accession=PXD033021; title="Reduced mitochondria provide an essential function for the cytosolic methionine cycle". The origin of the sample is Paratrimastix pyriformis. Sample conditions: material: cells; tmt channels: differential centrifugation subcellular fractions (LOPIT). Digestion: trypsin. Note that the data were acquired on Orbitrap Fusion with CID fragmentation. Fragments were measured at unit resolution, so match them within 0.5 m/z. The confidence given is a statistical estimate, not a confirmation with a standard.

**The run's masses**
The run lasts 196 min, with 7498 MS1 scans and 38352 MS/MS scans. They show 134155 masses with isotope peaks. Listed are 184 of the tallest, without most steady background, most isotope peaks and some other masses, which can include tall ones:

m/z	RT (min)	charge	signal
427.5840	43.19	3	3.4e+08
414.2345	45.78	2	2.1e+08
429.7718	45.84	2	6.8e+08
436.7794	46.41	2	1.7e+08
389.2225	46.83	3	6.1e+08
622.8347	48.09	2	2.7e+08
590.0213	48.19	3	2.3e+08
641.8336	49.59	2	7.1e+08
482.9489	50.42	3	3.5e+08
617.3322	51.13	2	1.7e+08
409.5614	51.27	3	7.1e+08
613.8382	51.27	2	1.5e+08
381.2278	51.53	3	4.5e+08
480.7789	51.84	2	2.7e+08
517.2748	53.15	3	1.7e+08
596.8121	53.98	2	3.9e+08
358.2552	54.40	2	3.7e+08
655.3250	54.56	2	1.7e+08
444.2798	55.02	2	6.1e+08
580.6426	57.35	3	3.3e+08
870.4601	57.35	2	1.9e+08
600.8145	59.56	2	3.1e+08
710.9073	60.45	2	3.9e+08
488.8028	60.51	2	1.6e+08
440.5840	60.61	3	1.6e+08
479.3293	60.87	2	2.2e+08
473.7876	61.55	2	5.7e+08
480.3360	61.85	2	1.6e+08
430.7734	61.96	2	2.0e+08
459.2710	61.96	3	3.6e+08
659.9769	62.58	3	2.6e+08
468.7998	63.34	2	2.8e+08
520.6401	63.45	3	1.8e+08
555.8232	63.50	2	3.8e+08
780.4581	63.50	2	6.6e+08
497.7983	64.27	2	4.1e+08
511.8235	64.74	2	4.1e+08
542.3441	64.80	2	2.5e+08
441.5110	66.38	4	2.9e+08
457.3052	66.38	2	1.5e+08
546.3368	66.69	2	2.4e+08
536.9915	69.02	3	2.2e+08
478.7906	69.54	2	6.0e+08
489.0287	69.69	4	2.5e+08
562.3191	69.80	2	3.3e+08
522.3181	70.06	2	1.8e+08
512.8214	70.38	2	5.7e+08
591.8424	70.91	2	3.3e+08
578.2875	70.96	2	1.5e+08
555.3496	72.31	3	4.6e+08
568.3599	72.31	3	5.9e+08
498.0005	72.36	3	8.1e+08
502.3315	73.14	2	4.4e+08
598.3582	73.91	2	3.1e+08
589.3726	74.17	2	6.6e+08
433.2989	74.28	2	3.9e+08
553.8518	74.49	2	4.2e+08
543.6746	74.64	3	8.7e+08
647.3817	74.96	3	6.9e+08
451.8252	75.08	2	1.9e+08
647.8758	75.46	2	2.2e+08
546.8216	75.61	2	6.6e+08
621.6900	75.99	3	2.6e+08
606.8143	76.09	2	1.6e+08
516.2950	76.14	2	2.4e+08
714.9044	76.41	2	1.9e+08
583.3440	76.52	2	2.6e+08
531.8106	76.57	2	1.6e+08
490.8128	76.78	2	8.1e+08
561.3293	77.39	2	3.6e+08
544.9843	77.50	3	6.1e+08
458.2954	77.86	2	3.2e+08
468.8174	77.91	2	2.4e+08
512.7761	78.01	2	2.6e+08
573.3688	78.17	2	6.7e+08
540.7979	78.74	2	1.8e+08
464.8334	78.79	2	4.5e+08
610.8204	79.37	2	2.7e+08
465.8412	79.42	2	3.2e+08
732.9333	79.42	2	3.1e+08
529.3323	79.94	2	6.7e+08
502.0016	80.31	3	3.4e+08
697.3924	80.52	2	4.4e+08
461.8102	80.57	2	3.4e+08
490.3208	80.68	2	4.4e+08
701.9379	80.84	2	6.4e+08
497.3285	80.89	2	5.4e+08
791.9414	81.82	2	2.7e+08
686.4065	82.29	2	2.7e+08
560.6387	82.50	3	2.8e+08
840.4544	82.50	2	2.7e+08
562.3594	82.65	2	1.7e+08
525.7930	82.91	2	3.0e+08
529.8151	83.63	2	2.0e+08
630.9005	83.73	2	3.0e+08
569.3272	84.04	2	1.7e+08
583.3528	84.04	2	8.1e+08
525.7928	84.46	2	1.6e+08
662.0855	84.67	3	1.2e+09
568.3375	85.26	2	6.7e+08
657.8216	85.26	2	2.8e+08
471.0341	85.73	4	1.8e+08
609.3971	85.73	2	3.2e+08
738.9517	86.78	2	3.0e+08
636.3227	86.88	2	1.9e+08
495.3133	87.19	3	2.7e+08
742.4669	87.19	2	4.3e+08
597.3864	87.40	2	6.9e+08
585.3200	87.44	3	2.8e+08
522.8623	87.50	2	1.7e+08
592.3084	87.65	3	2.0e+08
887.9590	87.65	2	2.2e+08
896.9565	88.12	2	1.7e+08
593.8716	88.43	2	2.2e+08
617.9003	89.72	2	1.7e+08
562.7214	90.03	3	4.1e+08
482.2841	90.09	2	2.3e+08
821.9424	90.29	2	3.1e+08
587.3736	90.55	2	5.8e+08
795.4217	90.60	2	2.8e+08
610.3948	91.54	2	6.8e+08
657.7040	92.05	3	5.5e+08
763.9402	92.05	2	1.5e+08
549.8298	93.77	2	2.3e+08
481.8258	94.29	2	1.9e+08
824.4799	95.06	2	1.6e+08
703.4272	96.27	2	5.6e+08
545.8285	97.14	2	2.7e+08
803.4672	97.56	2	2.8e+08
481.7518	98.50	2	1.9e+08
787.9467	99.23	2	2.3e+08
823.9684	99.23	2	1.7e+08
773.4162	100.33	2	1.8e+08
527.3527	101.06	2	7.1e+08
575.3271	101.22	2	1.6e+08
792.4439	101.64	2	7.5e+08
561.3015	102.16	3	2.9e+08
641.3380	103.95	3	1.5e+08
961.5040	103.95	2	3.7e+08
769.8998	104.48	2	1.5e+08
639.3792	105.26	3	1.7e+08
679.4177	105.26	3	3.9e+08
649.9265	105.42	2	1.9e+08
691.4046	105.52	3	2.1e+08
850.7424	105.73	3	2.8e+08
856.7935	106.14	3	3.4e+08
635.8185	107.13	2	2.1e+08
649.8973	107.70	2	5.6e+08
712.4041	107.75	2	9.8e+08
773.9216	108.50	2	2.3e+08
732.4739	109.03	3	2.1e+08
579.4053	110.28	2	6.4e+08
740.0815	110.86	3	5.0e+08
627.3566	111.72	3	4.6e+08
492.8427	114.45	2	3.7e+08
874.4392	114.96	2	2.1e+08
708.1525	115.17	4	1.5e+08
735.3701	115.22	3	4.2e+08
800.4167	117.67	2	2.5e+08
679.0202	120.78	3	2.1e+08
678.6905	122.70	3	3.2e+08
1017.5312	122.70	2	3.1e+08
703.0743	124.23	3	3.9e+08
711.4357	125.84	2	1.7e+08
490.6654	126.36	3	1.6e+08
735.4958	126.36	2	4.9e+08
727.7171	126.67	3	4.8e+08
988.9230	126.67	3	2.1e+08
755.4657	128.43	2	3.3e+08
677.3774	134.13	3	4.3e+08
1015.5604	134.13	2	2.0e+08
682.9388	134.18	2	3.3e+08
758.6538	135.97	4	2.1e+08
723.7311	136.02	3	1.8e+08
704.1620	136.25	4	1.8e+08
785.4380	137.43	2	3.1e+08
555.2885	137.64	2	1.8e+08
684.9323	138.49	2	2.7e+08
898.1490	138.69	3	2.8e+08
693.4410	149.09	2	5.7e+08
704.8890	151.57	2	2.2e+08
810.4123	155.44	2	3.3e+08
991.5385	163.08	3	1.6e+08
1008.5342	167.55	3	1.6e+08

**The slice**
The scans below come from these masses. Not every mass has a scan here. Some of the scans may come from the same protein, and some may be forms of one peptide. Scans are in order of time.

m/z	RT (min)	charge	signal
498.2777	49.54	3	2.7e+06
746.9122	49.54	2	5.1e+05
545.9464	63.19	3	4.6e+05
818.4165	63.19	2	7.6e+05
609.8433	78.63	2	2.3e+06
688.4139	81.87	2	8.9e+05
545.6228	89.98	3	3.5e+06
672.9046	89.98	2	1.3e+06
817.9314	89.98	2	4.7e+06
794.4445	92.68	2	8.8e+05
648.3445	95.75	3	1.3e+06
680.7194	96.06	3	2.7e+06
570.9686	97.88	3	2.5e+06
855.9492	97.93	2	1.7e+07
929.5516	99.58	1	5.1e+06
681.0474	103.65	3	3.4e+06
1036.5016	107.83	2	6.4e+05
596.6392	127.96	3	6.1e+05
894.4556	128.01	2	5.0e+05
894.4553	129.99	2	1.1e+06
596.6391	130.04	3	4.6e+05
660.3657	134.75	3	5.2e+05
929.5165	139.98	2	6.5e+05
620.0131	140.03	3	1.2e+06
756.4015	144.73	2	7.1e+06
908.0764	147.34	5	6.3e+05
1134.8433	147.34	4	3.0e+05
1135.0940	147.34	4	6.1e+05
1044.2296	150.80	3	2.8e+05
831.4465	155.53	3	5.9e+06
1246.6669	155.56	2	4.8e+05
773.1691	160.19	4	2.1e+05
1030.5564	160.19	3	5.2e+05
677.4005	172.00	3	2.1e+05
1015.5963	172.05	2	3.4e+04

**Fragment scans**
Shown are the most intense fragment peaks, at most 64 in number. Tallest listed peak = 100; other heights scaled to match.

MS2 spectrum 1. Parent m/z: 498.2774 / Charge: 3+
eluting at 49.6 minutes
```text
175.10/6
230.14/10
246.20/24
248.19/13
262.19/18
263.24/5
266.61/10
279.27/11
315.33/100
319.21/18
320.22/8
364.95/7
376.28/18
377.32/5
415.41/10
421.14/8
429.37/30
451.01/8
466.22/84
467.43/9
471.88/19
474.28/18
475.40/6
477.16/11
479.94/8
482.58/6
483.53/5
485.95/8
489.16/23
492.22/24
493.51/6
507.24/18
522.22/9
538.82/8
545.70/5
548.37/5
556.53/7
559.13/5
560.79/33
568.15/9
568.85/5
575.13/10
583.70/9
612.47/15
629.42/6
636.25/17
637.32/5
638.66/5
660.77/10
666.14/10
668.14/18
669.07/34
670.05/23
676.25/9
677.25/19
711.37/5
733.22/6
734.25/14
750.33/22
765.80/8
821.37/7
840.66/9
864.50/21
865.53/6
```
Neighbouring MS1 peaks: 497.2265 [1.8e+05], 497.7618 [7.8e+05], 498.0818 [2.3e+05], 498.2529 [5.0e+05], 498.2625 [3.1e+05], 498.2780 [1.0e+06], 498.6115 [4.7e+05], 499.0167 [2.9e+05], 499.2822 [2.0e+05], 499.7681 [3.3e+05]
Match: [TMT6plex]-RQDVEEMK[TMT6plex]
Estimated probability: 95%
From: Aconitate hydratase, mitochondrial (PAPYR_5378, A0ABQ8UQ67)
Explained peaks:
315.33: b3++
429.37: b5++
864.50: y5+
507.24: y2+
376.28: y1+
636.25: y3+
364.95: b4++
629.42: b3+
865.53: y5+ isotope
637.32: y3+ isotope
711.37: b4-NH3+
377.32: y1+ isotope

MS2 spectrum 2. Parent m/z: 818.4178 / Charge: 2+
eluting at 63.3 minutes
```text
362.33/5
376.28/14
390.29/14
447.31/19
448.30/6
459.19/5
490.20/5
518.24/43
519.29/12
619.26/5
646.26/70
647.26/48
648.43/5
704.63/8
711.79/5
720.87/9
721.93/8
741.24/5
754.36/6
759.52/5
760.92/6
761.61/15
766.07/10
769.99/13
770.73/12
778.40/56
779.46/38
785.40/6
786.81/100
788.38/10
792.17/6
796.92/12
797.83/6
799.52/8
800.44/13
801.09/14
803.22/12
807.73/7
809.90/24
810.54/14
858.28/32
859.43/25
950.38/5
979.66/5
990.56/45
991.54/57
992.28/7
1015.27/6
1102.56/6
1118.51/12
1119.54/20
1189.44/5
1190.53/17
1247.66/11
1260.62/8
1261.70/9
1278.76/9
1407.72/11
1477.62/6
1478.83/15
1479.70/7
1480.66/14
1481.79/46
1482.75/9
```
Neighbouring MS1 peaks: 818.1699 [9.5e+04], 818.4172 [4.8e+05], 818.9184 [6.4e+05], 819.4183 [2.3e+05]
Match: [TMT6plex]-C[Carbamidomethyl]GAQPDMEAAK[TMT6plex]
Estimated probability: 99%
From: Aconitate hydratase, mitochondrial (PAPYR_5378, A0ABQ8UQ67)
Explained peaks:
646.26: b4+
778.40: y5+
990.56: y7+
518.24: y3+ or b3+
858.28: b6+
447.31: y2+ or b2+
376.28: y1+
390.29: b1+
1118.51: y8+ or b8+
1260.62: b10+
1189.44: b9+
490.20: a3+
362.33: a1+

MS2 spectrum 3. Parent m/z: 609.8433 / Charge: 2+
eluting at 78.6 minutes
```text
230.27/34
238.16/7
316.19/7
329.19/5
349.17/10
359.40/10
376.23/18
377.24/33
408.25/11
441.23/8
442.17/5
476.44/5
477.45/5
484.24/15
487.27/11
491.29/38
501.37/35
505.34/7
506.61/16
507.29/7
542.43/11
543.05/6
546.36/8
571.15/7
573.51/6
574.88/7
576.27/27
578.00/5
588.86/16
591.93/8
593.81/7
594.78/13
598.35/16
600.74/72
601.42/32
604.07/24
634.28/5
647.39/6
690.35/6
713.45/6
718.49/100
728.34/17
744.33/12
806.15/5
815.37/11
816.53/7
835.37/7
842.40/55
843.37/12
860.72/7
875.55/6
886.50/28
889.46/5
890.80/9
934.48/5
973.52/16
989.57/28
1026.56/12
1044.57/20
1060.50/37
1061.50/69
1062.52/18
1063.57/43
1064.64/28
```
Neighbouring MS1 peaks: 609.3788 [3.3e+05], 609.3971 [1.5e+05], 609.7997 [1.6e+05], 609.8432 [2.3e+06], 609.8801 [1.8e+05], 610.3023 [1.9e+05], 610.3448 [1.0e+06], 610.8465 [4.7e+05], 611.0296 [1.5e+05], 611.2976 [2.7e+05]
Match: [TMT6plex]-FNINPASAR
Estimated probability: 99%
From: Aconitate hydratase, mitochondrial (PAPYR_5378, A0ABQ8UQ67)
Explained peaks:
718.49: b4+
600.74: precursor-H2O++
842.40: y8+
491.29: b2+
501.37: y5+
377.24: b1+
886.50: b6+
576.27: a3+
1044.57: b8+
728.34: y7+
973.52: b7+
598.35: y6-NH3+
484.24: y5-NH3+
1026.56: b8-H2O+
843.37: y8+ isotope
815.37: b5+
349.17: a1+
316.19: y3-NH3+
816.53: b5+ isotope

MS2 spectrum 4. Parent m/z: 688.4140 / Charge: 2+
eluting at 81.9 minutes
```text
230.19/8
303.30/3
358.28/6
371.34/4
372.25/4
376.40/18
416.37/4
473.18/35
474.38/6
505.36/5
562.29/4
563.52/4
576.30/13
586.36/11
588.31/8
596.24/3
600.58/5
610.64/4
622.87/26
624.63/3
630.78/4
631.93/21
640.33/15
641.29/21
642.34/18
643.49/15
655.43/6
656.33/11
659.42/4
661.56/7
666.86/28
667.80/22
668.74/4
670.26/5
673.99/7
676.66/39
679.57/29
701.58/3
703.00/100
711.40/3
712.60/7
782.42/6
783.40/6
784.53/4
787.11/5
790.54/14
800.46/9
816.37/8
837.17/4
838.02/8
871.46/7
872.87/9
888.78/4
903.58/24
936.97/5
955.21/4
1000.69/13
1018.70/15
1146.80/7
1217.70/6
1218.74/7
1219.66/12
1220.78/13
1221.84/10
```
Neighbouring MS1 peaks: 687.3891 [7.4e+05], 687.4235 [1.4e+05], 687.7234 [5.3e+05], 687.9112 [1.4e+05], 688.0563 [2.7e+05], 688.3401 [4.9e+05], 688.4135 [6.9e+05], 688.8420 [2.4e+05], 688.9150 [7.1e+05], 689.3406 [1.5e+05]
Match: [TMT6plex]-QDLTLAEK[TMT6plex]
Estimated probability: 99%
From: Aconitate hydratase, mitochondrial (PAPYR_5378, A0ABQ8UQ67)
Explained peaks:
473.18: b2+
679.57: precursor-H2O++
903.58: y6+
376.40: y1+
1018.70: y7+
790.54: y5+
1000.69: b7+ or y7-H2O+
576.30: y3+
586.36: b3+
800.46: b5+
871.46: b6+
474.38: b2+ isotope
783.40: b5-NH3+
782.42: b5-H2O+
505.36: y2+
670.26: b4-NH3+
784.53: b5-NH3+ isotope
659.42: a4+

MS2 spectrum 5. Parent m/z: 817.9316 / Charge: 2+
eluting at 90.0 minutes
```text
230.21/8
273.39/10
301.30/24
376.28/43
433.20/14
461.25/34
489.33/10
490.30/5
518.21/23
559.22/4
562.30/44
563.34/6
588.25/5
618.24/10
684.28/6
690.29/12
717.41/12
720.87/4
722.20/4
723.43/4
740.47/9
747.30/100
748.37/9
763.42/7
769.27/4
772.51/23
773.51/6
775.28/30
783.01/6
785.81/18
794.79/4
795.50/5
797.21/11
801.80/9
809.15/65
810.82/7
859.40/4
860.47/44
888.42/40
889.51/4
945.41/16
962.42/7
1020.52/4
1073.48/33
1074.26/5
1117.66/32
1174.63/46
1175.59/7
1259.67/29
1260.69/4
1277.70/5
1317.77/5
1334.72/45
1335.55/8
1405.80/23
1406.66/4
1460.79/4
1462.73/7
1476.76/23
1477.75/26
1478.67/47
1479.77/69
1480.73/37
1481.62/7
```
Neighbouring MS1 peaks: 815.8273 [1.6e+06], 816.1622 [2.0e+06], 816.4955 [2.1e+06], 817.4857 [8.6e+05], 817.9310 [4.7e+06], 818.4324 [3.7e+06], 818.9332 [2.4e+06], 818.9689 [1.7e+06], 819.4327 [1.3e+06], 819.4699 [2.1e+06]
Match: [TMT6plex]-AC[Carbamidomethyl]GPC[Carbamidomethyl]IGQWK[TMT6plex]
Estimated probability: 99%
From: Aconitate hydratase, mitochondrial (PAPYR_5378, A0ABQ8UQ67)
Explained peaks:
747.30: y4+
809.15: precursor-H2O++
1174.63: y8+
1334.72: y9+
562.30: y2+
860.47: y5+
376.28: y1+
888.42: b6+
461.25: b2+
1073.48: b8+
1117.66: y7+
775.28: b5+
1259.67: b9+
301.30: b1+
518.21: b3+
945.41: b7+
433.20: a2+
690.29: y3+
748.37: y4+ isotope
1335.55: y9+ isotope
1175.59: y8+ isotope
563.34: y2+ isotope
1020.52: y6+
559.22: y7++
1260.69: b9+ isotope
889.51: b6+ isotope

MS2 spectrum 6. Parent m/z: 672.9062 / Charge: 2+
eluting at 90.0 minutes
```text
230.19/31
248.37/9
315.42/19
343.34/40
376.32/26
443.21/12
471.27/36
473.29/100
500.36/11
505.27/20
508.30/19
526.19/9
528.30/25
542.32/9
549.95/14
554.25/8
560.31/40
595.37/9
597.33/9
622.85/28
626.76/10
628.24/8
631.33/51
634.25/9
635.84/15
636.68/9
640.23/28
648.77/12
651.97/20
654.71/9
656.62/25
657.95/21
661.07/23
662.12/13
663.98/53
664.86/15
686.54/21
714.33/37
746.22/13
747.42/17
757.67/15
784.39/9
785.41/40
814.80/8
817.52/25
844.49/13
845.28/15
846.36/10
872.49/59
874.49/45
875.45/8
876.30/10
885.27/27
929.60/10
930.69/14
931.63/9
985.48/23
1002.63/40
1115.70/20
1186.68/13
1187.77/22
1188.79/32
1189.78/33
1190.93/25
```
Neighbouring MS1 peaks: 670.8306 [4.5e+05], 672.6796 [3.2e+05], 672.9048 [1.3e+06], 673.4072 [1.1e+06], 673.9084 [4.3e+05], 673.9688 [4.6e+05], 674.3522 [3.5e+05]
Match: [TMT6plex]-LQGWASPK[TMT6plex]
Estimated probability: 99%
From: Aconitate hydratase, mitochondrial (PAPYR_5378, A0ABQ8UQ67)
Explained peaks:
473.29: y2+
872.49: b6+
663.98: precursor-H2O++
631.33: y4+
874.49: y6+
343.34: b1+
785.41: b5+
560.31: y3+
1002.63: y7+
714.33: b4+
471.27: b2+
376.32: y1+
817.52: y5+
528.30: b3+
985.48: y7-NH3+
844.49: a6+
443.21: a2+
500.36: a3+
542.32: y3-H2O+
875.45: y6+ isotope

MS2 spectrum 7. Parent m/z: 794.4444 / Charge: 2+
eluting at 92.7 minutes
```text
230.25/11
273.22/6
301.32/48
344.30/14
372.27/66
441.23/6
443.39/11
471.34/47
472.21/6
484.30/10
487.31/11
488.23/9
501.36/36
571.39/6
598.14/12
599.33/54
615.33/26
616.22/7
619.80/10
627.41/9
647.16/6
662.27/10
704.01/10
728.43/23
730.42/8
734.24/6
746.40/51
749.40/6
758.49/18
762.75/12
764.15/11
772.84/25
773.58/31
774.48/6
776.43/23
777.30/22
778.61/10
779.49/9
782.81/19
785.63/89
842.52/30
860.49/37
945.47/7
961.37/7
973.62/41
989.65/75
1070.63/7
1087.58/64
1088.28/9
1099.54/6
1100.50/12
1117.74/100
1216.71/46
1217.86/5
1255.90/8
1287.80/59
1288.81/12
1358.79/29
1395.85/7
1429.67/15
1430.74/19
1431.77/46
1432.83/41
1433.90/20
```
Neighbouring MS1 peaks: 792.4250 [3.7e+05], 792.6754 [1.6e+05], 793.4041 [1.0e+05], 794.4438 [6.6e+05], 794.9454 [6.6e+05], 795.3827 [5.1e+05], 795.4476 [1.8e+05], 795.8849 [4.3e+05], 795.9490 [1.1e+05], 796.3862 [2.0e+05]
Relative to scan 3, this peptide measures about 369.20 Da heavier. The peaks in common include scan 3's y5+ and y8+. Moved by the same mass: scan 3's b1+ to 746.40 (b5+ here), b2+ to 860.49 (b6+ here), b4+ to 1087.58 (b8+ here), b6+ to 1255.90 (b10+ here).
Match: [TMT6plex]-AAVQFNINPASAR
Estimated probability: 99%
From: Aconitate hydratase, mitochondrial (PAPYR_5378, A0ABQ8UQ67)
Explained peaks:
1117.74: y10+
785.63: precursor-H2O++
989.65: y9+
372.27: b2+
1087.58: b8+
1287.80: y12+
599.33: b4+
746.40: b5+
301.32: b1+
471.34: b3+
1216.71: y11+
973.62: b7+
860.49: b6+
501.36: y5+
842.52: y8+
615.33: y6+
728.43: y7+ or b5-H2O+
344.30: a2+
1100.50: y10-NH3+
1288.81: y12+ isotope
443.39: a3+
484.30: y5-NH3+
1255.90: b10+
616.22: y6+ isotope
1070.63: b8-NH3+
1395.85: b12-H2O+
1099.54: y10-H2O+
472.21: b3+ isotope
571.39: a4+
273.22: a1+
1217.86: y11+ isotope

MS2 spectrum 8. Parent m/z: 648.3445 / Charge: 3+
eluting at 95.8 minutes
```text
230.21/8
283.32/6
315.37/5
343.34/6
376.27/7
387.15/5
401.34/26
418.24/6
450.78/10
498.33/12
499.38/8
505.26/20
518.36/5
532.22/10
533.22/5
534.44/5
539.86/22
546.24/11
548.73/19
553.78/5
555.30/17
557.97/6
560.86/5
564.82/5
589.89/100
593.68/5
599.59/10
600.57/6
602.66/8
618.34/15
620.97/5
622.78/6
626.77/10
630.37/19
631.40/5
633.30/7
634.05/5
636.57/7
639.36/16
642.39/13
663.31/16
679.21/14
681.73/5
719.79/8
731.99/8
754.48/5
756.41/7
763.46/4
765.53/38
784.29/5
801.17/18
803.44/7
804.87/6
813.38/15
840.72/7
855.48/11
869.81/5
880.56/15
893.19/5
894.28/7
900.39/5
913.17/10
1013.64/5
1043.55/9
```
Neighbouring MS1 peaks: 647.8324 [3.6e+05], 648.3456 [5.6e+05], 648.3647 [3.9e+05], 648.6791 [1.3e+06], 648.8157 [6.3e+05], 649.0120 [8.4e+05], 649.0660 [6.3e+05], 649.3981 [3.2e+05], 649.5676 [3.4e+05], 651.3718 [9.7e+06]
Match: [TMT6plex]-RTNAEVYDFLSTAAR
Estimated probability: 99%
From: Aconitate hydratase, mitochondrial (PAPYR_5378, A0ABQ8UQ67)
Explained peaks:
589.89: b8++
765.53: y7+
401.34: b5++ or y4-NH3+
505.26: y5+
880.56: y8+
618.34: y6+
642.39: precursor-H2O+++
450.78: b6++
532.22: b7++
1043.55: y9+
636.57: y11++
418.24: y4+
900.39: b6+
763.46: b11++

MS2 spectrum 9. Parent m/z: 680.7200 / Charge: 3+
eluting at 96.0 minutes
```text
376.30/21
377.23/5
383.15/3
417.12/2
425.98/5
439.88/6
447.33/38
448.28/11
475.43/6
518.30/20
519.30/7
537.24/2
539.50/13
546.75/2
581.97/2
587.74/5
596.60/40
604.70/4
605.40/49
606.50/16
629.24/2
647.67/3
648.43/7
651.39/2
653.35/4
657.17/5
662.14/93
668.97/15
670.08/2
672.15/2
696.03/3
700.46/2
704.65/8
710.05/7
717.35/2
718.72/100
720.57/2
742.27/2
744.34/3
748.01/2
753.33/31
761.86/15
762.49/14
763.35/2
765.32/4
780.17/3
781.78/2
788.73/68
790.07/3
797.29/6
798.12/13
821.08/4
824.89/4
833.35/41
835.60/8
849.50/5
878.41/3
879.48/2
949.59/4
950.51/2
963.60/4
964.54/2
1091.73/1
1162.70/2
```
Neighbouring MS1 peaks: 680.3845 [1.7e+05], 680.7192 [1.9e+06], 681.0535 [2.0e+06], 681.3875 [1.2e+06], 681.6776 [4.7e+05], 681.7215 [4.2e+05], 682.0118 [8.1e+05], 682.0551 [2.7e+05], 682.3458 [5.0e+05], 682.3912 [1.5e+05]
Match: [TMT6plex]-GHLNNIAQNMLSAAK[TMT6plex]
Estimated probability: 99%
From: Aconitate hydratase, mitochondrial (PAPYR_5378, A0ABQ8UQ67)
Explained peaks:
718.72: b11++
662.14: b10++
605.40: y4+
833.35: b14++
596.60: b9++
447.33: y2+
376.30: y1+
518.30: y3+
606.50: y4+ isotope
761.86: b12++
539.50: b8++
448.28: y2+ isotope
475.43: b7++
439.88: b6++
377.23: y1+ isotope
849.50: y6+
765.32: b5+
963.60: y7+
949.59: b7+
878.41: b6+
700.46: y5-H2O+
879.48: b6+ isotope
964.54: y7+ isotope
1162.70: y9+
651.39: b4+
950.51: b7+ isotope

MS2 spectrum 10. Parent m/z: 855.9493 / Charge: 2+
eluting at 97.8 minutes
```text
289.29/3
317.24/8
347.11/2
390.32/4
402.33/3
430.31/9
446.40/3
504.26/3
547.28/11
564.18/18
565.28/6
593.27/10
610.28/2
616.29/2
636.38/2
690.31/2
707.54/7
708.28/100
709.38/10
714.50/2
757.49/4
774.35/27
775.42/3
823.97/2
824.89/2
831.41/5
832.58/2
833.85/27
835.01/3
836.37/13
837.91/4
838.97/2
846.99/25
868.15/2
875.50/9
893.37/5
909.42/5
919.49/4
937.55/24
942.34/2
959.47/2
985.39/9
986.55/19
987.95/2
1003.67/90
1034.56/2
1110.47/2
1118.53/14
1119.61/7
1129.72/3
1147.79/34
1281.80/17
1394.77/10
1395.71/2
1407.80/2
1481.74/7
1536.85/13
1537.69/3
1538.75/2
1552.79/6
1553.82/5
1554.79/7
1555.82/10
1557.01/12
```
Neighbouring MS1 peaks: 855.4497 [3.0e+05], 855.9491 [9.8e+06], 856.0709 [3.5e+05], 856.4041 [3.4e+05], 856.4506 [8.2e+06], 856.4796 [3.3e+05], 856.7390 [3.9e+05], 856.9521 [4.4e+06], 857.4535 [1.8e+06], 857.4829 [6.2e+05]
Match: [TMT6plex]-SLYDQTPLPYER
Estimated probability: 99%
From: Aconitate hydratase, mitochondrial (PAPYR_5378, A0ABQ8UQ67)
Explained peaks:
708.28: b4+
1003.67: y8+
1147.79: b8+
774.35: y6+
846.99: precursor-H2O++
937.55: b6+
986.55: y8-NH3+
564.18: y4+
1281.80: y10+
1118.53: y9+
1536.85: b11+
836.37: b5+
547.28: y4-NH3+
709.38: b4+ isotope
593.27: b3+
1394.77: y11+
875.50: y7+
430.31: b2+
317.24: b1+
757.49: y6-NH3+
919.49: b6-H2O+
402.33: a2+
1537.69: b11+ isotope
1129.72: b8-H2O+
289.29: a1+
775.42: y6+ isotope
1407.80: b10+
1034.56: b7+
690.31: b4-H2O+
1395.71: y11+ isotope

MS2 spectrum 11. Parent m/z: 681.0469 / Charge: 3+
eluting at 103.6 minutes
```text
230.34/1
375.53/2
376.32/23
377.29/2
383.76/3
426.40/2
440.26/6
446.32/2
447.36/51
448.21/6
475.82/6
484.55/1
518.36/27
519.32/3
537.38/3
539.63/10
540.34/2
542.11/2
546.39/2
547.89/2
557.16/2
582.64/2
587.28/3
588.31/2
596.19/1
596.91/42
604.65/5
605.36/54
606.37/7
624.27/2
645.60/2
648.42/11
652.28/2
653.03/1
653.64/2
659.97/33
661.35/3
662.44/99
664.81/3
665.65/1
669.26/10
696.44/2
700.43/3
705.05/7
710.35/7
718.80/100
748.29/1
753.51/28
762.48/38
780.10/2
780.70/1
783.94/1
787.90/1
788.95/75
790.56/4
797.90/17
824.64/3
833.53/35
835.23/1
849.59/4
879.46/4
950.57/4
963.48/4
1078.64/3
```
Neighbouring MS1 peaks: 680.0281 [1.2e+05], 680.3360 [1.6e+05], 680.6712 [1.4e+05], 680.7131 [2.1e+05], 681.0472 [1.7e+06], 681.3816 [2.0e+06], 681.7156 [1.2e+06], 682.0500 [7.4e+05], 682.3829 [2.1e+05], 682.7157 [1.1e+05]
Relative to scan 9, this peptide measures about 0.98 Da heavier. Recurring here: that scan's b11++, b14++, y1+, y2+, y3+, y4+, y6+ and y7+.
Match: [TMT6plex]-GHLN[Deamidated]NIAQNMLSAAK[TMT6plex]
Estimated probability: 80%
Could also be: [TMT6plex]-GHLNN[Deamidated]IAQNMLSAAK[TMT6plex], probability 20%
From: Aconitate hydratase, mitochondrial (PAPYR_5378, A0ABQ8UQ67)
Explained peaks (top candidate):
718.80: b11++
662.44: b10++
788.95: b13-H2O++
605.36: y4+
447.36: y2+
596.91: b9++
762.48: b12++
833.53: b14++
518.36: y3+
376.32: y1+
797.90: b13++
539.63: b8++
606.37: y4+ isotope
448.21: y2+ isotope
475.82: b7++
440.26: b6++
963.48: y7+
849.59: y6+
879.46: b6+
950.57: b7+
700.43: y5-H2O+
383.76: b5++
1078.64: b8+
537.38: b3+
377.29: y1+ isotope
546.39: y8++

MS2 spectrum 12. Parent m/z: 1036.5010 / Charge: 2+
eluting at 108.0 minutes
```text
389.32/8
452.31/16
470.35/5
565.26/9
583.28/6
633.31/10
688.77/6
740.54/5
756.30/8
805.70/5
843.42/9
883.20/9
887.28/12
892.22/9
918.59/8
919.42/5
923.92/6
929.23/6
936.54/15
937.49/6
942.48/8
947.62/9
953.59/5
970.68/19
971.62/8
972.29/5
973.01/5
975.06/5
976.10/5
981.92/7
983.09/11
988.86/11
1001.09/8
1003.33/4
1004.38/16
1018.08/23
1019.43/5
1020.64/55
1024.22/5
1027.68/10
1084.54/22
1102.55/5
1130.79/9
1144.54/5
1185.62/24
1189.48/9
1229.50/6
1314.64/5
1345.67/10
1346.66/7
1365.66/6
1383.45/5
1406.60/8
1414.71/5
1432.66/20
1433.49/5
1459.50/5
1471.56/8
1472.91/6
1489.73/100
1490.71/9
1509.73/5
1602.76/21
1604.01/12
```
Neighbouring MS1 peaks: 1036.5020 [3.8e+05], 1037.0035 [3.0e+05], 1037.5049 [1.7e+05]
Match: LSVGLIGSC[Carbamidomethyl]TNSSYEDLTR
Estimated probability: 99%
From: Aconitate hydratase, mitochondrial (PAPYR_5378, A0ABQ8UQ67)
Explained peaks:
1489.73: y13+
1185.62: y10+
1084.54: y9+
1602.76: y14+
1432.66: y12+
970.68: y8+ or b10-H2O+
452.31: b5-H2O+
936.54: y17++
887.28: y16++ or b9+
633.31: y5+
1345.67: y11+
1027.68: precursor-H2O++
883.20: y7+
1490.71: y13+ isotope
1189.48: b12+
565.26: b6-H2O+
389.32: y3+
1346.66: y11+ isotope
583.28: b6+
1433.49: y12+ isotope
1102.55: b11+
1414.71: y12-H2O+
953.59: y8-NH3+
470.35: b5+

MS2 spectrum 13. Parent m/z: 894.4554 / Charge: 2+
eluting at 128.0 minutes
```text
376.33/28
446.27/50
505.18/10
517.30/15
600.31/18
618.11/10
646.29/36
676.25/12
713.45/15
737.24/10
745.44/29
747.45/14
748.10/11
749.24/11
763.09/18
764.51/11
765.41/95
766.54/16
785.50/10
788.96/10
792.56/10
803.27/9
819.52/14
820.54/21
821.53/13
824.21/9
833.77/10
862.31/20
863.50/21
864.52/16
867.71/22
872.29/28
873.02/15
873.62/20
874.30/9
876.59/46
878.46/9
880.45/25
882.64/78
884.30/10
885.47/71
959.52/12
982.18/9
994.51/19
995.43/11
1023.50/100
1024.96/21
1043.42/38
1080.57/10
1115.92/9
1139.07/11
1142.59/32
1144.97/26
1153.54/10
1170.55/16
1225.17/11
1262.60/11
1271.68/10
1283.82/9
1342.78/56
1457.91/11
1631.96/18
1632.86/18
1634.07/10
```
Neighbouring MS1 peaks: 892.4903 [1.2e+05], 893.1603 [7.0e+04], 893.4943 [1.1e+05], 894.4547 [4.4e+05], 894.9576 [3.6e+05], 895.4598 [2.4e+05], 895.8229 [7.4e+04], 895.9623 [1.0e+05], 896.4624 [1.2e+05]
Against scan 8, the neutral mass is about 155.12 Da lighter. Shared peaks include scan 8's y5+, y7+, y8+ and y9+. Shifted by that mass: scan 8's b6+ to 745.44 (b5+ here).
Match: [TMT6plex]-TN[Deamidated]AEVYDFLSTAAR
Estimated probability: 99%
From: Aconitate hydratase, mitochondrial (PAPYR_5378, A0ABQ8UQ67)
Explained peaks:
1023.50: b7+
765.41: y7+
885.47: precursor-H2O++
1342.78: y12+
446.27: b2+
1043.42: y9+
646.29: b4+
1142.59: y10+
745.44: b5+
880.45: y8+
600.31: y6-H2O+
1170.55: b8+
766.54: y7+ isotope
517.30: b3+
747.45: y7-H2O+
1271.68: y11+
1153.54: b8-NH3+
505.18: y5+

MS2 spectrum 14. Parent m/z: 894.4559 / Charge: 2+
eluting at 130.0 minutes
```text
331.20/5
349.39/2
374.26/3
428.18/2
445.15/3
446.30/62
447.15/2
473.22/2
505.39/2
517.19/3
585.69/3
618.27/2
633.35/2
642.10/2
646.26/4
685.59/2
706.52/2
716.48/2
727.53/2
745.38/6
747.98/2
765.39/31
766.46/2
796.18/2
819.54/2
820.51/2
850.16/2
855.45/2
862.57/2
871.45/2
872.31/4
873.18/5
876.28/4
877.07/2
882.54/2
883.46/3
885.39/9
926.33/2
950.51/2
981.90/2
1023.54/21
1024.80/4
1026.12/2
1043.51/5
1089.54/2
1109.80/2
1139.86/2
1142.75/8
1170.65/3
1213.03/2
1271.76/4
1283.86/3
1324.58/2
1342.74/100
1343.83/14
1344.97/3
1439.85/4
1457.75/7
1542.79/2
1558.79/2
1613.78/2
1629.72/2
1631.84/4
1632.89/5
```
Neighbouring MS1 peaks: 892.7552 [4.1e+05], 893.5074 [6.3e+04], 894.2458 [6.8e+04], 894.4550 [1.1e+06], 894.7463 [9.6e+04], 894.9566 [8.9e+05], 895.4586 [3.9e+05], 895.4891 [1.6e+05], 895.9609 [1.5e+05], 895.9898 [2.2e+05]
Same precursor as scan 13, but 2 min later. Recurring here: that scan's b5+, b7+, b8+, y5+, y7+, y9+, y11+ and y12+.
Match: [TMT6plex]-TN[Deamidated]AEVYDFLSTAAR
Estimated probability: 98%
From: Aconitate hydratase, mitochondrial (PAPYR_5378, A0ABQ8UQ67)
Explained peaks:
1342.74: y12+
446.30: b2+
765.39: y7+
1023.54: b7+
1343.83: y12+ isotope
885.39: precursor-H2O++
1457.75: y13+
745.38: b5+
1043.51: y9+
331.20: b1+
1271.76: y11+
1439.85: y13-H2O+
646.26: b4+
1283.86: b9+
517.19: b3+
1170.65: b8+
766.46: y7+ isotope
447.15: b2+ isotope
1324.58: y12-H2O+
428.18: b2-H2O+
862.57: y8-H2O+
1542.79: b12+
505.39: y5+
1613.78: b13+

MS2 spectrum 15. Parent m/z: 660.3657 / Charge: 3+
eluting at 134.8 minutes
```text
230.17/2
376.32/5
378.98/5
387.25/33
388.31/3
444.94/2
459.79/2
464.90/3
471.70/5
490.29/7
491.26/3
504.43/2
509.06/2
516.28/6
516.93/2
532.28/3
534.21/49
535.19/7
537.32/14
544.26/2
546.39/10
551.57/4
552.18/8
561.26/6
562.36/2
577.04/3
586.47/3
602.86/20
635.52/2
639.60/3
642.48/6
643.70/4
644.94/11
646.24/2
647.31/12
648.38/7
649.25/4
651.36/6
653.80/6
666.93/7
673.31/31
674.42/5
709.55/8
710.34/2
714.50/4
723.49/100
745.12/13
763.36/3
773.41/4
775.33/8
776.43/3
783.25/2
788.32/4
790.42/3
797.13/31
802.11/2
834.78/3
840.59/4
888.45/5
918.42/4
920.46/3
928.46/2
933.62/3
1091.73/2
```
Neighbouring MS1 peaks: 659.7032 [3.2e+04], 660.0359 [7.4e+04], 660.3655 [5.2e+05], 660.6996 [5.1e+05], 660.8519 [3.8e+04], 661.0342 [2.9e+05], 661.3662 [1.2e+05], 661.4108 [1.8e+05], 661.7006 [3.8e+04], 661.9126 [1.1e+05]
Match: [TMT6plex]-ALSTAPGTYLQLFPDR
Estimated probability: 99%
From: Aconitate hydratase, mitochondrial (PAPYR_5378, A0ABQ8UQ67)
Explained peaks:
723.49: b12++
534.21: y4+
387.25: y3+
797.13: b13++
673.31: b5+
602.86: b10++
537.32: b9-H2O++
647.31: y5+
644.94: y11-H2O++
546.39: b9++
775.33: y6+
535.19: y4+ isotope
653.80: y11++
516.28: y4-H2O+
674.42: b5+ isotope
888.45: y7+
776.43: y6+ isotope
928.46: b8+

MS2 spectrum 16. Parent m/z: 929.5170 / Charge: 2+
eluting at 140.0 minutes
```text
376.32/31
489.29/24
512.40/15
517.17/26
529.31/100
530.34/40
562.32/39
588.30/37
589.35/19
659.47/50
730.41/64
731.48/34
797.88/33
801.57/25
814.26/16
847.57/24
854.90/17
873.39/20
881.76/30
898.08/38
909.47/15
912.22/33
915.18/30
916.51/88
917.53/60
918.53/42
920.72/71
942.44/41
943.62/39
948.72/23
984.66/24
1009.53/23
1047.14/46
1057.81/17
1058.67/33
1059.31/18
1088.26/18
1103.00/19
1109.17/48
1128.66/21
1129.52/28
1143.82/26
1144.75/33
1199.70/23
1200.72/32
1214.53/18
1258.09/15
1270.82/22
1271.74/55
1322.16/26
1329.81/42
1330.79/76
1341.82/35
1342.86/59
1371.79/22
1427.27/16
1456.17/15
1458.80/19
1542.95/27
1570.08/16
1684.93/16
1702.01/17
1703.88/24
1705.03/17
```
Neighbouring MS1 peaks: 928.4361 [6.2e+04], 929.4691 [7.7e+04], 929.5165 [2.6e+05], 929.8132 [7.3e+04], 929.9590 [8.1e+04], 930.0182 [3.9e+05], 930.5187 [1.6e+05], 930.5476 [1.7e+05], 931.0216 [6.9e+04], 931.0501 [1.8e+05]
Match: [TMT6plex]-SSIAAAADQVADQLLR
Estimated probability: 99%
From: Aconitate hydratase, mitochondrial (PAPYR_5378, A0ABQ8UQ67)
Explained peaks:
529.31: y4+
916.51: b8+
920.72: precursor-H2O++
730.41: b6+
917.53: b8+ isotope
659.47: b5+
1329.81: b12+
942.44: y8+
530.34: y4+ isotope
588.30: b4+
1341.82: y13+
731.48: b6+ isotope
376.32: a2+
1143.82: b10+
517.17: b3+
801.57: b7+
489.29: a3+
1199.70: y11+
1270.82: y12+
1128.66: y10+
589.35: b4+ isotope
1214.53: b11+
1057.81: y9+
814.26: y7+
512.40: y4-NH3+

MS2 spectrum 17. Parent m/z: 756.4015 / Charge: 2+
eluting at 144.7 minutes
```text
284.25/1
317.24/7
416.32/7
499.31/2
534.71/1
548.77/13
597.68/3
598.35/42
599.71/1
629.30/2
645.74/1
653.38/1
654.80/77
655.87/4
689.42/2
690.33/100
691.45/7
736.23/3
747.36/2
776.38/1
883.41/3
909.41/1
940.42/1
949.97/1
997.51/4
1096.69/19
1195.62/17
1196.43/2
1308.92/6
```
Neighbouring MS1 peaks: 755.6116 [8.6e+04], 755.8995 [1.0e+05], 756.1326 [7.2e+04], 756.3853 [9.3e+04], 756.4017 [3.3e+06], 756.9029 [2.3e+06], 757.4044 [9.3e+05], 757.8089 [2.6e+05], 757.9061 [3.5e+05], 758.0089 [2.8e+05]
Match: [TMT6plex]-EFTEFGGVVLAN
Estimated probability: 99%
From: Aconitate hydratase, mitochondrial (PAPYR_5378, A0ABQ8UQ67)
Explained peaks:
1096.69: b8+
1195.62: b9+
416.32: y4+
317.24: y3+
1308.92: b10+
997.51: b7+
883.41: b5+
736.23: b4+
629.30: y7+
1196.43: b9+ isotope
940.42: b6+

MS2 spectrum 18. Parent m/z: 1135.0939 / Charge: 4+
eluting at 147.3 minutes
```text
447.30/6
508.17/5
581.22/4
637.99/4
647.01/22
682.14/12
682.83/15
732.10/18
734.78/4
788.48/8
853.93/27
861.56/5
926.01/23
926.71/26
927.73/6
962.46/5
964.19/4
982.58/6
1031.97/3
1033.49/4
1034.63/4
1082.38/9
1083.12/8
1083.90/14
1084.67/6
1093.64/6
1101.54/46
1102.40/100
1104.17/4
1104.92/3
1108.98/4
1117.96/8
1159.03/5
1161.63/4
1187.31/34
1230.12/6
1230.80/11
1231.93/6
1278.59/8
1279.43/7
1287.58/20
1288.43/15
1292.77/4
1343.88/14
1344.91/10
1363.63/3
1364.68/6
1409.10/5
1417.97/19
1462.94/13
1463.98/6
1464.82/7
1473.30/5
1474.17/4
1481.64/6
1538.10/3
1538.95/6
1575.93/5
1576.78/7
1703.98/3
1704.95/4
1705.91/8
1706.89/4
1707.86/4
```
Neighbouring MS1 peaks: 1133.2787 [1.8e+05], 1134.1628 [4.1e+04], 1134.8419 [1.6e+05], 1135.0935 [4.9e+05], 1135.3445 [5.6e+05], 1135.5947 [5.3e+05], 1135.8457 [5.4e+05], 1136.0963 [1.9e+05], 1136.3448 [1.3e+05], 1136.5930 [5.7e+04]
Match: [TMT6plex]-VAM[Oxidation]QDATAQMAVLQFINSGLPQTAVPATVHC[Carbamidomethyl]DHLIDAK[TMT6plex] at M+1
Estimated probability: 90%
From: Aconitate hydratase, mitochondrial (PAPYR_5378, A0ABQ8UQ67)
Explained peaks:
1101.54: y18++
853.93: y13++
926.01: b15++ or y6+
647.01: b10++
1287.58: y22++
732.10: b12++
1343.88: y23++
1462.94: b12+
1082.38: y28+++
788.48: y5+
1278.59: y22-H2O++ or y22-NH3++
1705.91: y13+
1464.82: b26++
447.30: y2+
1463.98: b12+ isotope
1481.64: y25++
1575.93: b13+
962.46: b7+
861.56: b6+
1706.89: y13+ isotope
1292.77: b10+
1161.63: b9+
1704.95: b14+ isotope
1033.49: b8+
1363.63: b11+
1703.98: b14+

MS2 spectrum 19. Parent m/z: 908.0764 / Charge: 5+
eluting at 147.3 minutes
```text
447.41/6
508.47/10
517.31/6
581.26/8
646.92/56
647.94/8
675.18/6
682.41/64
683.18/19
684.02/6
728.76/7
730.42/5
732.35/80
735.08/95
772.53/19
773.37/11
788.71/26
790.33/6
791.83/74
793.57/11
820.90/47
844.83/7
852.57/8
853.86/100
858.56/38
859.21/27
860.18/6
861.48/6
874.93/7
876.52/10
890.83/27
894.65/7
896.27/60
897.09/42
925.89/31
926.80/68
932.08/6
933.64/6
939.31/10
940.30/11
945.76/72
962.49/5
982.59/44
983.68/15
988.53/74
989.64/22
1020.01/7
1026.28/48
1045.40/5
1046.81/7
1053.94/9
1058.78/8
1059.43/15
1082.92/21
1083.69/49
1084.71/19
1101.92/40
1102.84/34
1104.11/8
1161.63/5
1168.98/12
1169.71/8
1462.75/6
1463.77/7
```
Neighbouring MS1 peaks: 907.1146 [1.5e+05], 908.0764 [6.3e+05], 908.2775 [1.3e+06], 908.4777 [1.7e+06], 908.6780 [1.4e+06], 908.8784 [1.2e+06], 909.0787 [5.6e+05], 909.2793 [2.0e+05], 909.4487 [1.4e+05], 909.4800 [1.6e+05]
Match: [TMT6plex]-VAM[Oxidation]QDATAQMAVLQFINSGLPQTAVPATVHC[Carbamidomethyl]DHLIDAK[TMT6plex]
Estimated probability: 90%
Could also be: [TMT6plex]-VAMQDATAQM[Oxidation]AVLQFINSGLPQTAVPATVHC[Carbamidomethyl]DHLIDAK[TMT6plex], probability 5%
From: Aconitate hydratase, mitochondrial (PAPYR_5378, A0ABQ8UQ67)
Explained peaks (top candidate):
791.83: y20+++
896.27: y23+++
858.56: y22+++
788.71: y5+ or b13++
772.53: y19+++ or b5-H2O+
1168.98: y30+++
852.57: b14++ or y22-H2O+++
1058.78: y27+++
1463.77: b12+ isotope
790.33: b5+
861.48: b6+
447.41: y2+
1462.75: b12+
1161.63: b9+
962.49: b7+

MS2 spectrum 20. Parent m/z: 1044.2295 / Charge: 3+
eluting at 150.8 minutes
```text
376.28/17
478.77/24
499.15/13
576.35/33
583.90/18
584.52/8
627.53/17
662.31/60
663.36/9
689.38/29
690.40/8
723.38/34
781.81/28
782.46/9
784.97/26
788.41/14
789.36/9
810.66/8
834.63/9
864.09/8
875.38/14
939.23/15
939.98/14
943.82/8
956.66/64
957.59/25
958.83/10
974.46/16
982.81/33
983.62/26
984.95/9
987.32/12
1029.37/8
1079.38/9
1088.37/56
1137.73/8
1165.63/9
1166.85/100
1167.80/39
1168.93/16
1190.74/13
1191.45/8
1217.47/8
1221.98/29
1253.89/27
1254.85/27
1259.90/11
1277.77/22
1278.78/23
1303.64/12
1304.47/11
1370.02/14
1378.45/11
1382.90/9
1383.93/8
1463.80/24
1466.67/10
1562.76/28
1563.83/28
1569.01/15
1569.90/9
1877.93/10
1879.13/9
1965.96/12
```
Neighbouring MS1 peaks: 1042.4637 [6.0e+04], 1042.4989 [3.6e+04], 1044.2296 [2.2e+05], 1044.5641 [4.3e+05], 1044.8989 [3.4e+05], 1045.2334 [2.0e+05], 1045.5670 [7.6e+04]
Match: [TMT6plex]-PTAYPSQTDSWVGEESPLPAVISLK[TMT6plex]
Estimated probability: 98%
From: Translation initiation factor eIF2B subunit gamma (PAPYR_3727, A0ABQ8ULD3)
Explained peaks:
1166.85: y9+
956.66: y7+
662.31: b4+
1088.37: b18++
1167.80: y9+ isotope
982.81: b16++
576.35: y3+
689.38: y4+
1221.98: b21++
1562.76: b12+
1563.83: b12+ isotope
781.81: b12++
1253.89: y10+
1254.85: y10+ isotope
784.97: y13++
957.59: y7+ isotope
1463.80: b11+
1277.77: b10+
583.90: y9++
376.28: y1+
627.53: y10++
974.46: b7+
1569.01: y13+
788.41: y5+
875.38: b14++
499.15: b3+
1190.74: b9+
1378.45: b24++
1877.93: b15+
834.63: y14++
1569.90: y13+ isotope
1079.38: y18++ or b18-H2O++
663.36: b4+ isotope
789.36: y5+ isotope
1382.90: y11+
810.66: b13++
1383.93: y11+ isotope
690.40: y4+ isotope

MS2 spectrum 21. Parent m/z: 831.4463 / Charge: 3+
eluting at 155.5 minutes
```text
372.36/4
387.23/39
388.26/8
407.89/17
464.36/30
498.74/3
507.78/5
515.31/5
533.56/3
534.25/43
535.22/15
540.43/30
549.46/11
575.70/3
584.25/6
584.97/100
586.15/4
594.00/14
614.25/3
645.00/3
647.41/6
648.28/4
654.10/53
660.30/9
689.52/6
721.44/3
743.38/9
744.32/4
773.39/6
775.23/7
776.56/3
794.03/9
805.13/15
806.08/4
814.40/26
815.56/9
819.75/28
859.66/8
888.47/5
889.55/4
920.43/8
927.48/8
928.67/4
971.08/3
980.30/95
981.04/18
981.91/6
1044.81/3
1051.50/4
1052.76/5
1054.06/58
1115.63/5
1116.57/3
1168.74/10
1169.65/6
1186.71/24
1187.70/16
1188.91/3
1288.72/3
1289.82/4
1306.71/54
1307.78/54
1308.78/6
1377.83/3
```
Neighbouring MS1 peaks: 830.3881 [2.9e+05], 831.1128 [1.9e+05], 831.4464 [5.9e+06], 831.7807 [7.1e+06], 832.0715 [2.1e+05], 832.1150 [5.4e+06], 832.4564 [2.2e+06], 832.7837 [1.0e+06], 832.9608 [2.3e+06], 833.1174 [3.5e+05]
Relative to scan 15, this peptide measures about 513.24 Da heavier. Shared peaks include scan 15's y3+, y4+, y5+, y7+ and y11++. Shifted by that mass, divided by the ion's charge: scan 15's b5+ to 1186.71 (b10+ here), b10++ to 859.66 (b15++ here), b12++ to 980.30 (b17++ here), b13++ to 1054.06 (b18++ here).
Match: [TMT6plex]-VADVEALSTAPGTYLQLFPDR
Estimated probability: 99%
From: Aconitate hydratase, mitochondrial (PAPYR_5378, A0ABQ8UQ67)
Explained peaks:
584.97: b10-H2O++
980.30: b17++
1054.06: b18++
1307.78: y11+ isotope
1306.71: y11+
654.10: y11++
534.25: y4+
387.23: y3+
464.36: b7++
814.40: b6+
1186.71: b10+
407.89: b6++
1187.70: b10+ isotope
535.22: y4+ isotope
594.00: b10++
1168.74: b10-H2O+
815.56: b6+ isotope
743.38: b5+
794.03: b14-H2O++
927.48: b7+
859.66: b15++
1169.65: b10-H2O+ isotope
689.52: y12++
647.41: y5+
888.47: y7+
1115.63: b9+
515.31: b3+
928.67: b7+ isotope
1051.50: y8+
744.32: b5+ isotope
721.44: b13++
1288.72: y11-H2O+
971.08: b17-H2O++
1377.83: y12+
1116.57: b9+ isotope
614.25: b4+

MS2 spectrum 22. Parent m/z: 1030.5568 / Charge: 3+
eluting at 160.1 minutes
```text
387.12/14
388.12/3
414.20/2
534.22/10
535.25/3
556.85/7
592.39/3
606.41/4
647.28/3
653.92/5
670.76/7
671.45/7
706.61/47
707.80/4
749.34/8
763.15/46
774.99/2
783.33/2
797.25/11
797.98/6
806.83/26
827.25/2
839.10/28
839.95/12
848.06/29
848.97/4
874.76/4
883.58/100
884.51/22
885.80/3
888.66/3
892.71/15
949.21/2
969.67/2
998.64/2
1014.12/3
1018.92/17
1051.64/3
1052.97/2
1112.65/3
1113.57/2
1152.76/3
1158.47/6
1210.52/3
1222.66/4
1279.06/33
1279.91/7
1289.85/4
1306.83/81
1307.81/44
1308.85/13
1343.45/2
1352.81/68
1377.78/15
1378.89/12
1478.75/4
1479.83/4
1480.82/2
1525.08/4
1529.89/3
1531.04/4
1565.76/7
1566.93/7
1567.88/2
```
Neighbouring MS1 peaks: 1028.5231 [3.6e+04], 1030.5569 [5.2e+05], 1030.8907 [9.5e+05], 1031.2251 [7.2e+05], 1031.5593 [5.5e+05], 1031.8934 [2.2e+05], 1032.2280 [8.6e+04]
Relative to scan 21, this peptide measures about 597.33 Da heavier. The peaks in common include that scan's y3+, y4+, y5+, y7+, y8+, y11+, y11++ and y12+. Shifted by that mass, divided by the ion's charge: that scan's b3+ to 1112.65 (b8+ here), b6++ to 706.61 (b11++ here), b7++ to 763.15 (b12++ here), b10++ to 892.71 (b15++ here), b17++ to 1279.06 (b22++ here).
Match: [TMT6plex]-VLFTHVADVEALSTAPGTYLQLFPDR
Estimated probability: 99%
From: Aconitate hydratase, mitochondrial (PAPYR_5378, A0ABQ8UQ67)
Explained peaks:
883.58: y24+++ or b15-H2O++
1306.83: y11+
706.61: b11++
763.15: b12++
1307.81: y11+ isotope
1279.06: b22++
848.06: b14-H2O++
806.83: b13++
892.71: b15++
1377.78: y12+
387.12: y3+
1378.89: y12+ isotope
534.22: y4+
556.85: b8++
1566.93: y14+ isotope
1565.76: y14+
653.92: y11++
1478.75: y13+
1479.83: y13+ isotope
606.41: b9++
388.12: y3+ isotope
1051.64: y8+
647.28: y5+
1152.76: y9+
535.25: y4+ isotope
888.66: y7+
1112.65: b8+
783.33: y14++
414.20: a2+

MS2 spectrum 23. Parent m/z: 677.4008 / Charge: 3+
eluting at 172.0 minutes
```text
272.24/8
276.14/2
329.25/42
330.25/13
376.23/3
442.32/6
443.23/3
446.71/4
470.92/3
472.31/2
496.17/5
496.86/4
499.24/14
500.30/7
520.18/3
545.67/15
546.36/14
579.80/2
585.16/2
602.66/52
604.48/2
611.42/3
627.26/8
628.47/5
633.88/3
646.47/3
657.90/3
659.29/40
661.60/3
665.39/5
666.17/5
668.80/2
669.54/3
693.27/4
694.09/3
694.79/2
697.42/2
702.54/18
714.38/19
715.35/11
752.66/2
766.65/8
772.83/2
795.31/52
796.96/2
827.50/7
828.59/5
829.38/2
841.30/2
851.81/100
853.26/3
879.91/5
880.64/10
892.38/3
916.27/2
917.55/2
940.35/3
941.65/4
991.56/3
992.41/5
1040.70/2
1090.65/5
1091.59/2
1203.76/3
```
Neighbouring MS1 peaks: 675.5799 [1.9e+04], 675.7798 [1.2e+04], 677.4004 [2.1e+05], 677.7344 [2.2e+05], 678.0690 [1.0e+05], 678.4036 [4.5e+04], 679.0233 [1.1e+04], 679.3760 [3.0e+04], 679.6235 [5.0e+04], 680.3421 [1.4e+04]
Match: [TMT6plex]-ITSDFVVVILSQGIGPR
Estimated probability: 99%
From: Translation initiation factor eIF2B subunit gamma (PAPYR_3727, A0ABQ8ULD3)
Explained peaks:
851.81: b14++
795.31: b13++
602.66: b9++
329.25: y3+
659.29: b10++
714.38: y7+
702.54: b11++
545.67: b8++
499.24: y5+
715.35: y7+ isotope
766.65: b12++
272.24: y2+
627.26: y6+
827.50: y8+
442.32: y4+
828.59: y8+ isotope
1090.65: b8+
646.47: b4+
991.56: b7+
470.92: y9++
1203.76: b9+
892.38: b6+
1091.59: b8+ isotope
697.42: y7-NH3+

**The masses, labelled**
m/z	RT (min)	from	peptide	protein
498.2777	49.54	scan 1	[TMT6plex]-RQDVEEMK[TMT6plex]	Aconitate hydratase, mitochondrial (A0ABQ8UQ67)
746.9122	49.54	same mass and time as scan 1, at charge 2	[TMT6plex]-RQDVEEMK[TMT6plex]	Aconitate hydratase, mitochondrial (A0ABQ8UQ67)
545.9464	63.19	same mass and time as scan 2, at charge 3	[TMT6plex]-C[Carbamidomethyl]GAQPDMEAAK[TMT6plex]	Aconitate hydratase, mitochondrial (A0ABQ8UQ67)
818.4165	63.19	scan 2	[TMT6plex]-C[Carbamidomethyl]GAQPDMEAAK[TMT6plex]	Aconitate hydratase, mitochondrial (A0ABQ8UQ67)
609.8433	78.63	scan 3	[TMT6plex]-FNINPASAR	Aconitate hydratase, mitochondrial (A0ABQ8UQ67)
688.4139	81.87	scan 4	[TMT6plex]-QDLTLAEK[TMT6plex]	Aconitate hydratase, mitochondrial (A0ABQ8UQ67)
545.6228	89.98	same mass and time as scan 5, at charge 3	[TMT6plex]-AC[Carbamidomethyl]GPC[Carbamidomethyl]IGQWK[TMT6plex]	Aconitate hydratase, mitochondrial (A0ABQ8UQ67)
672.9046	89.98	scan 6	[TMT6plex]-LQGWASPK[TMT6plex]	Aconitate hydratase, mitochondrial (A0ABQ8UQ67)
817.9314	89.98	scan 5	[TMT6plex]-AC[Carbamidomethyl]GPC[Carbamidomethyl]IGQWK[TMT6plex]	Aconitate hydratase, mitochondrial (A0ABQ8UQ67)
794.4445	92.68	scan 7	[TMT6plex]-AAVQFNINPASAR	Aconitate hydratase, mitochondrial (A0ABQ8UQ67)
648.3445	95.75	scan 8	[TMT6plex]-RTNAEVYDFLSTAAR	Aconitate hydratase, mitochondrial (A0ABQ8UQ67)
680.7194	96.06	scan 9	[TMT6plex]-GHLNNIAQNMLSAAK[TMT6plex]	Aconitate hydratase, mitochondrial (A0ABQ8UQ67)
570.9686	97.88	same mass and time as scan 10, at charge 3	[TMT6plex]-SLYDQTPLPYER	Aconitate hydratase, mitochondrial (A0ABQ8UQ67)
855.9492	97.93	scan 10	[TMT6plex]-SLYDQTPLPYER	Aconitate hydratase, mitochondrial (A0ABQ8UQ67)
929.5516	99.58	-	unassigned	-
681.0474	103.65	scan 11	[TMT6plex]-GHLN[Deamidated]NIAQNMLSAAK[TMT6plex] (site uncertain)	Aconitate hydratase, mitochondrial (A0ABQ8UQ67)
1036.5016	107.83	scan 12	LSVGLIGSC[Carbamidomethyl]TNSSYEDLTR	Aconitate hydratase, mitochondrial (A0ABQ8UQ67)
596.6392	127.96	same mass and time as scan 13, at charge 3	[TMT6plex]-TN[Deamidated]AEVYDFLSTAAR	Aconitate hydratase, mitochondrial (A0ABQ8UQ67)
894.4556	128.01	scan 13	[TMT6plex]-TN[Deamidated]AEVYDFLSTAAR	Aconitate hydratase, mitochondrial (A0ABQ8UQ67)
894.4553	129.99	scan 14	[TMT6plex]-TN[Deamidated]AEVYDFLSTAAR	Aconitate hydratase, mitochondrial (A0ABQ8UQ67)
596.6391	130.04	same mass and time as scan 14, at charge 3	[TMT6plex]-TN[Deamidated]AEVYDFLSTAAR	Aconitate hydratase, mitochondrial (A0ABQ8UQ67)
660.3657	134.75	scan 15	[TMT6plex]-ALSTAPGTYLQLFPDR	Aconitate hydratase, mitochondrial (A0ABQ8UQ67)
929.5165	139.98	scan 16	[TMT6plex]-SSIAAAADQVADQLLR	Aconitate hydratase, mitochondrial (A0ABQ8UQ67)
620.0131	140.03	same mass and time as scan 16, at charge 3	[TMT6plex]-SSIAAAADQVADQLLR	Aconitate hydratase, mitochondrial (A0ABQ8UQ67)
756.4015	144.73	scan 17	[TMT6plex]-EFTEFGGVVLAN	Aconitate hydratase, mitochondrial (A0ABQ8UQ67)
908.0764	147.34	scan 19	[TMT6plex]-VAM[Oxidation]QDATAQMAVLQFINSGLPQTAVPATVHC[Carbamidomethyl]DHLIDAK[TMT6plex] (site uncertain)	Aconitate hydratase, mitochondrial (A0ABQ8UQ67)
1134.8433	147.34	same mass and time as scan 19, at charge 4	[TMT6plex]-VAM[Oxidation]QDATAQMAVLQFINSGLPQTAVPATVHC[Carbamidomethyl]DHLIDAK[TMT6plex] (site uncertain)	Aconitate hydratase, mitochondrial (A0ABQ8UQ67)
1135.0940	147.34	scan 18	[TMT6plex]-VAM[Oxidation]QDATAQMAVLQFINSGLPQTAVPATVHC[Carbamidomethyl]DHLIDAK[TMT6plex] at M+1	Aconitate hydratase, mitochondrial (A0ABQ8UQ67)
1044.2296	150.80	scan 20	[TMT6plex]-PTAYPSQTDSWVGEESPLPAVISLK[TMT6plex]	Translation initiation factor eIF2B subunit gamma (A0ABQ8ULD3)
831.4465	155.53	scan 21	[TMT6plex]-VADVEALSTAPGTYLQLFPDR	Aconitate hydratase, mitochondrial (A0ABQ8UQ67)
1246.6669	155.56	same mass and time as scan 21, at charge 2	[TMT6plex]-VADVEALSTAPGTYLQLFPDR	Aconitate hydratase, mitochondrial (A0ABQ8UQ67)
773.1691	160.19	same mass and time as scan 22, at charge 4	[TMT6plex]-VLFTHVADVEALSTAPGTYLQLFPDR	Aconitate hydratase, mitochondrial (A0ABQ8UQ67)
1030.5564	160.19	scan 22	[TMT6plex]-VLFTHVADVEALSTAPGTYLQLFPDR	Aconitate hydratase, mitochondrial (A0ABQ8UQ67)
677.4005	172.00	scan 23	[TMT6plex]-ITSDFVVVILSQGIGPR	Translation initiation factor eIF2B subunit gamma (A0ABQ8ULD3)
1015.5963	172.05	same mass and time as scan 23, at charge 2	[TMT6plex]-ITSDFVVVILSQGIGPR	Translation initiation factor eIF2B subunit gamma (A0ABQ8ULD3)

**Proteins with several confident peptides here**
- Scans 1, 2, 3, 4, 5, 6, 7, 8, 9, 10, 11, 12, 13, 14, 15, 16, 17, 18, 19, 21 and 22: 18 peptides of Aconitate hydratase, mitochondrial (PAPYR_5378, A0ABQ8UQ67). These scans cover residues 11-22, 37-134, 216-223, 291-306, 356-374, 415-444, 536-548 and 592-606 of its 780 residues.
- Scans 20 and 23: 2 peptides of Translation initiation factor eIF2B subunit gamma (PAPYR_3727, A0ABQ8ULD3). These scans cover residues 15-31 and 554-578 of its 669 residues.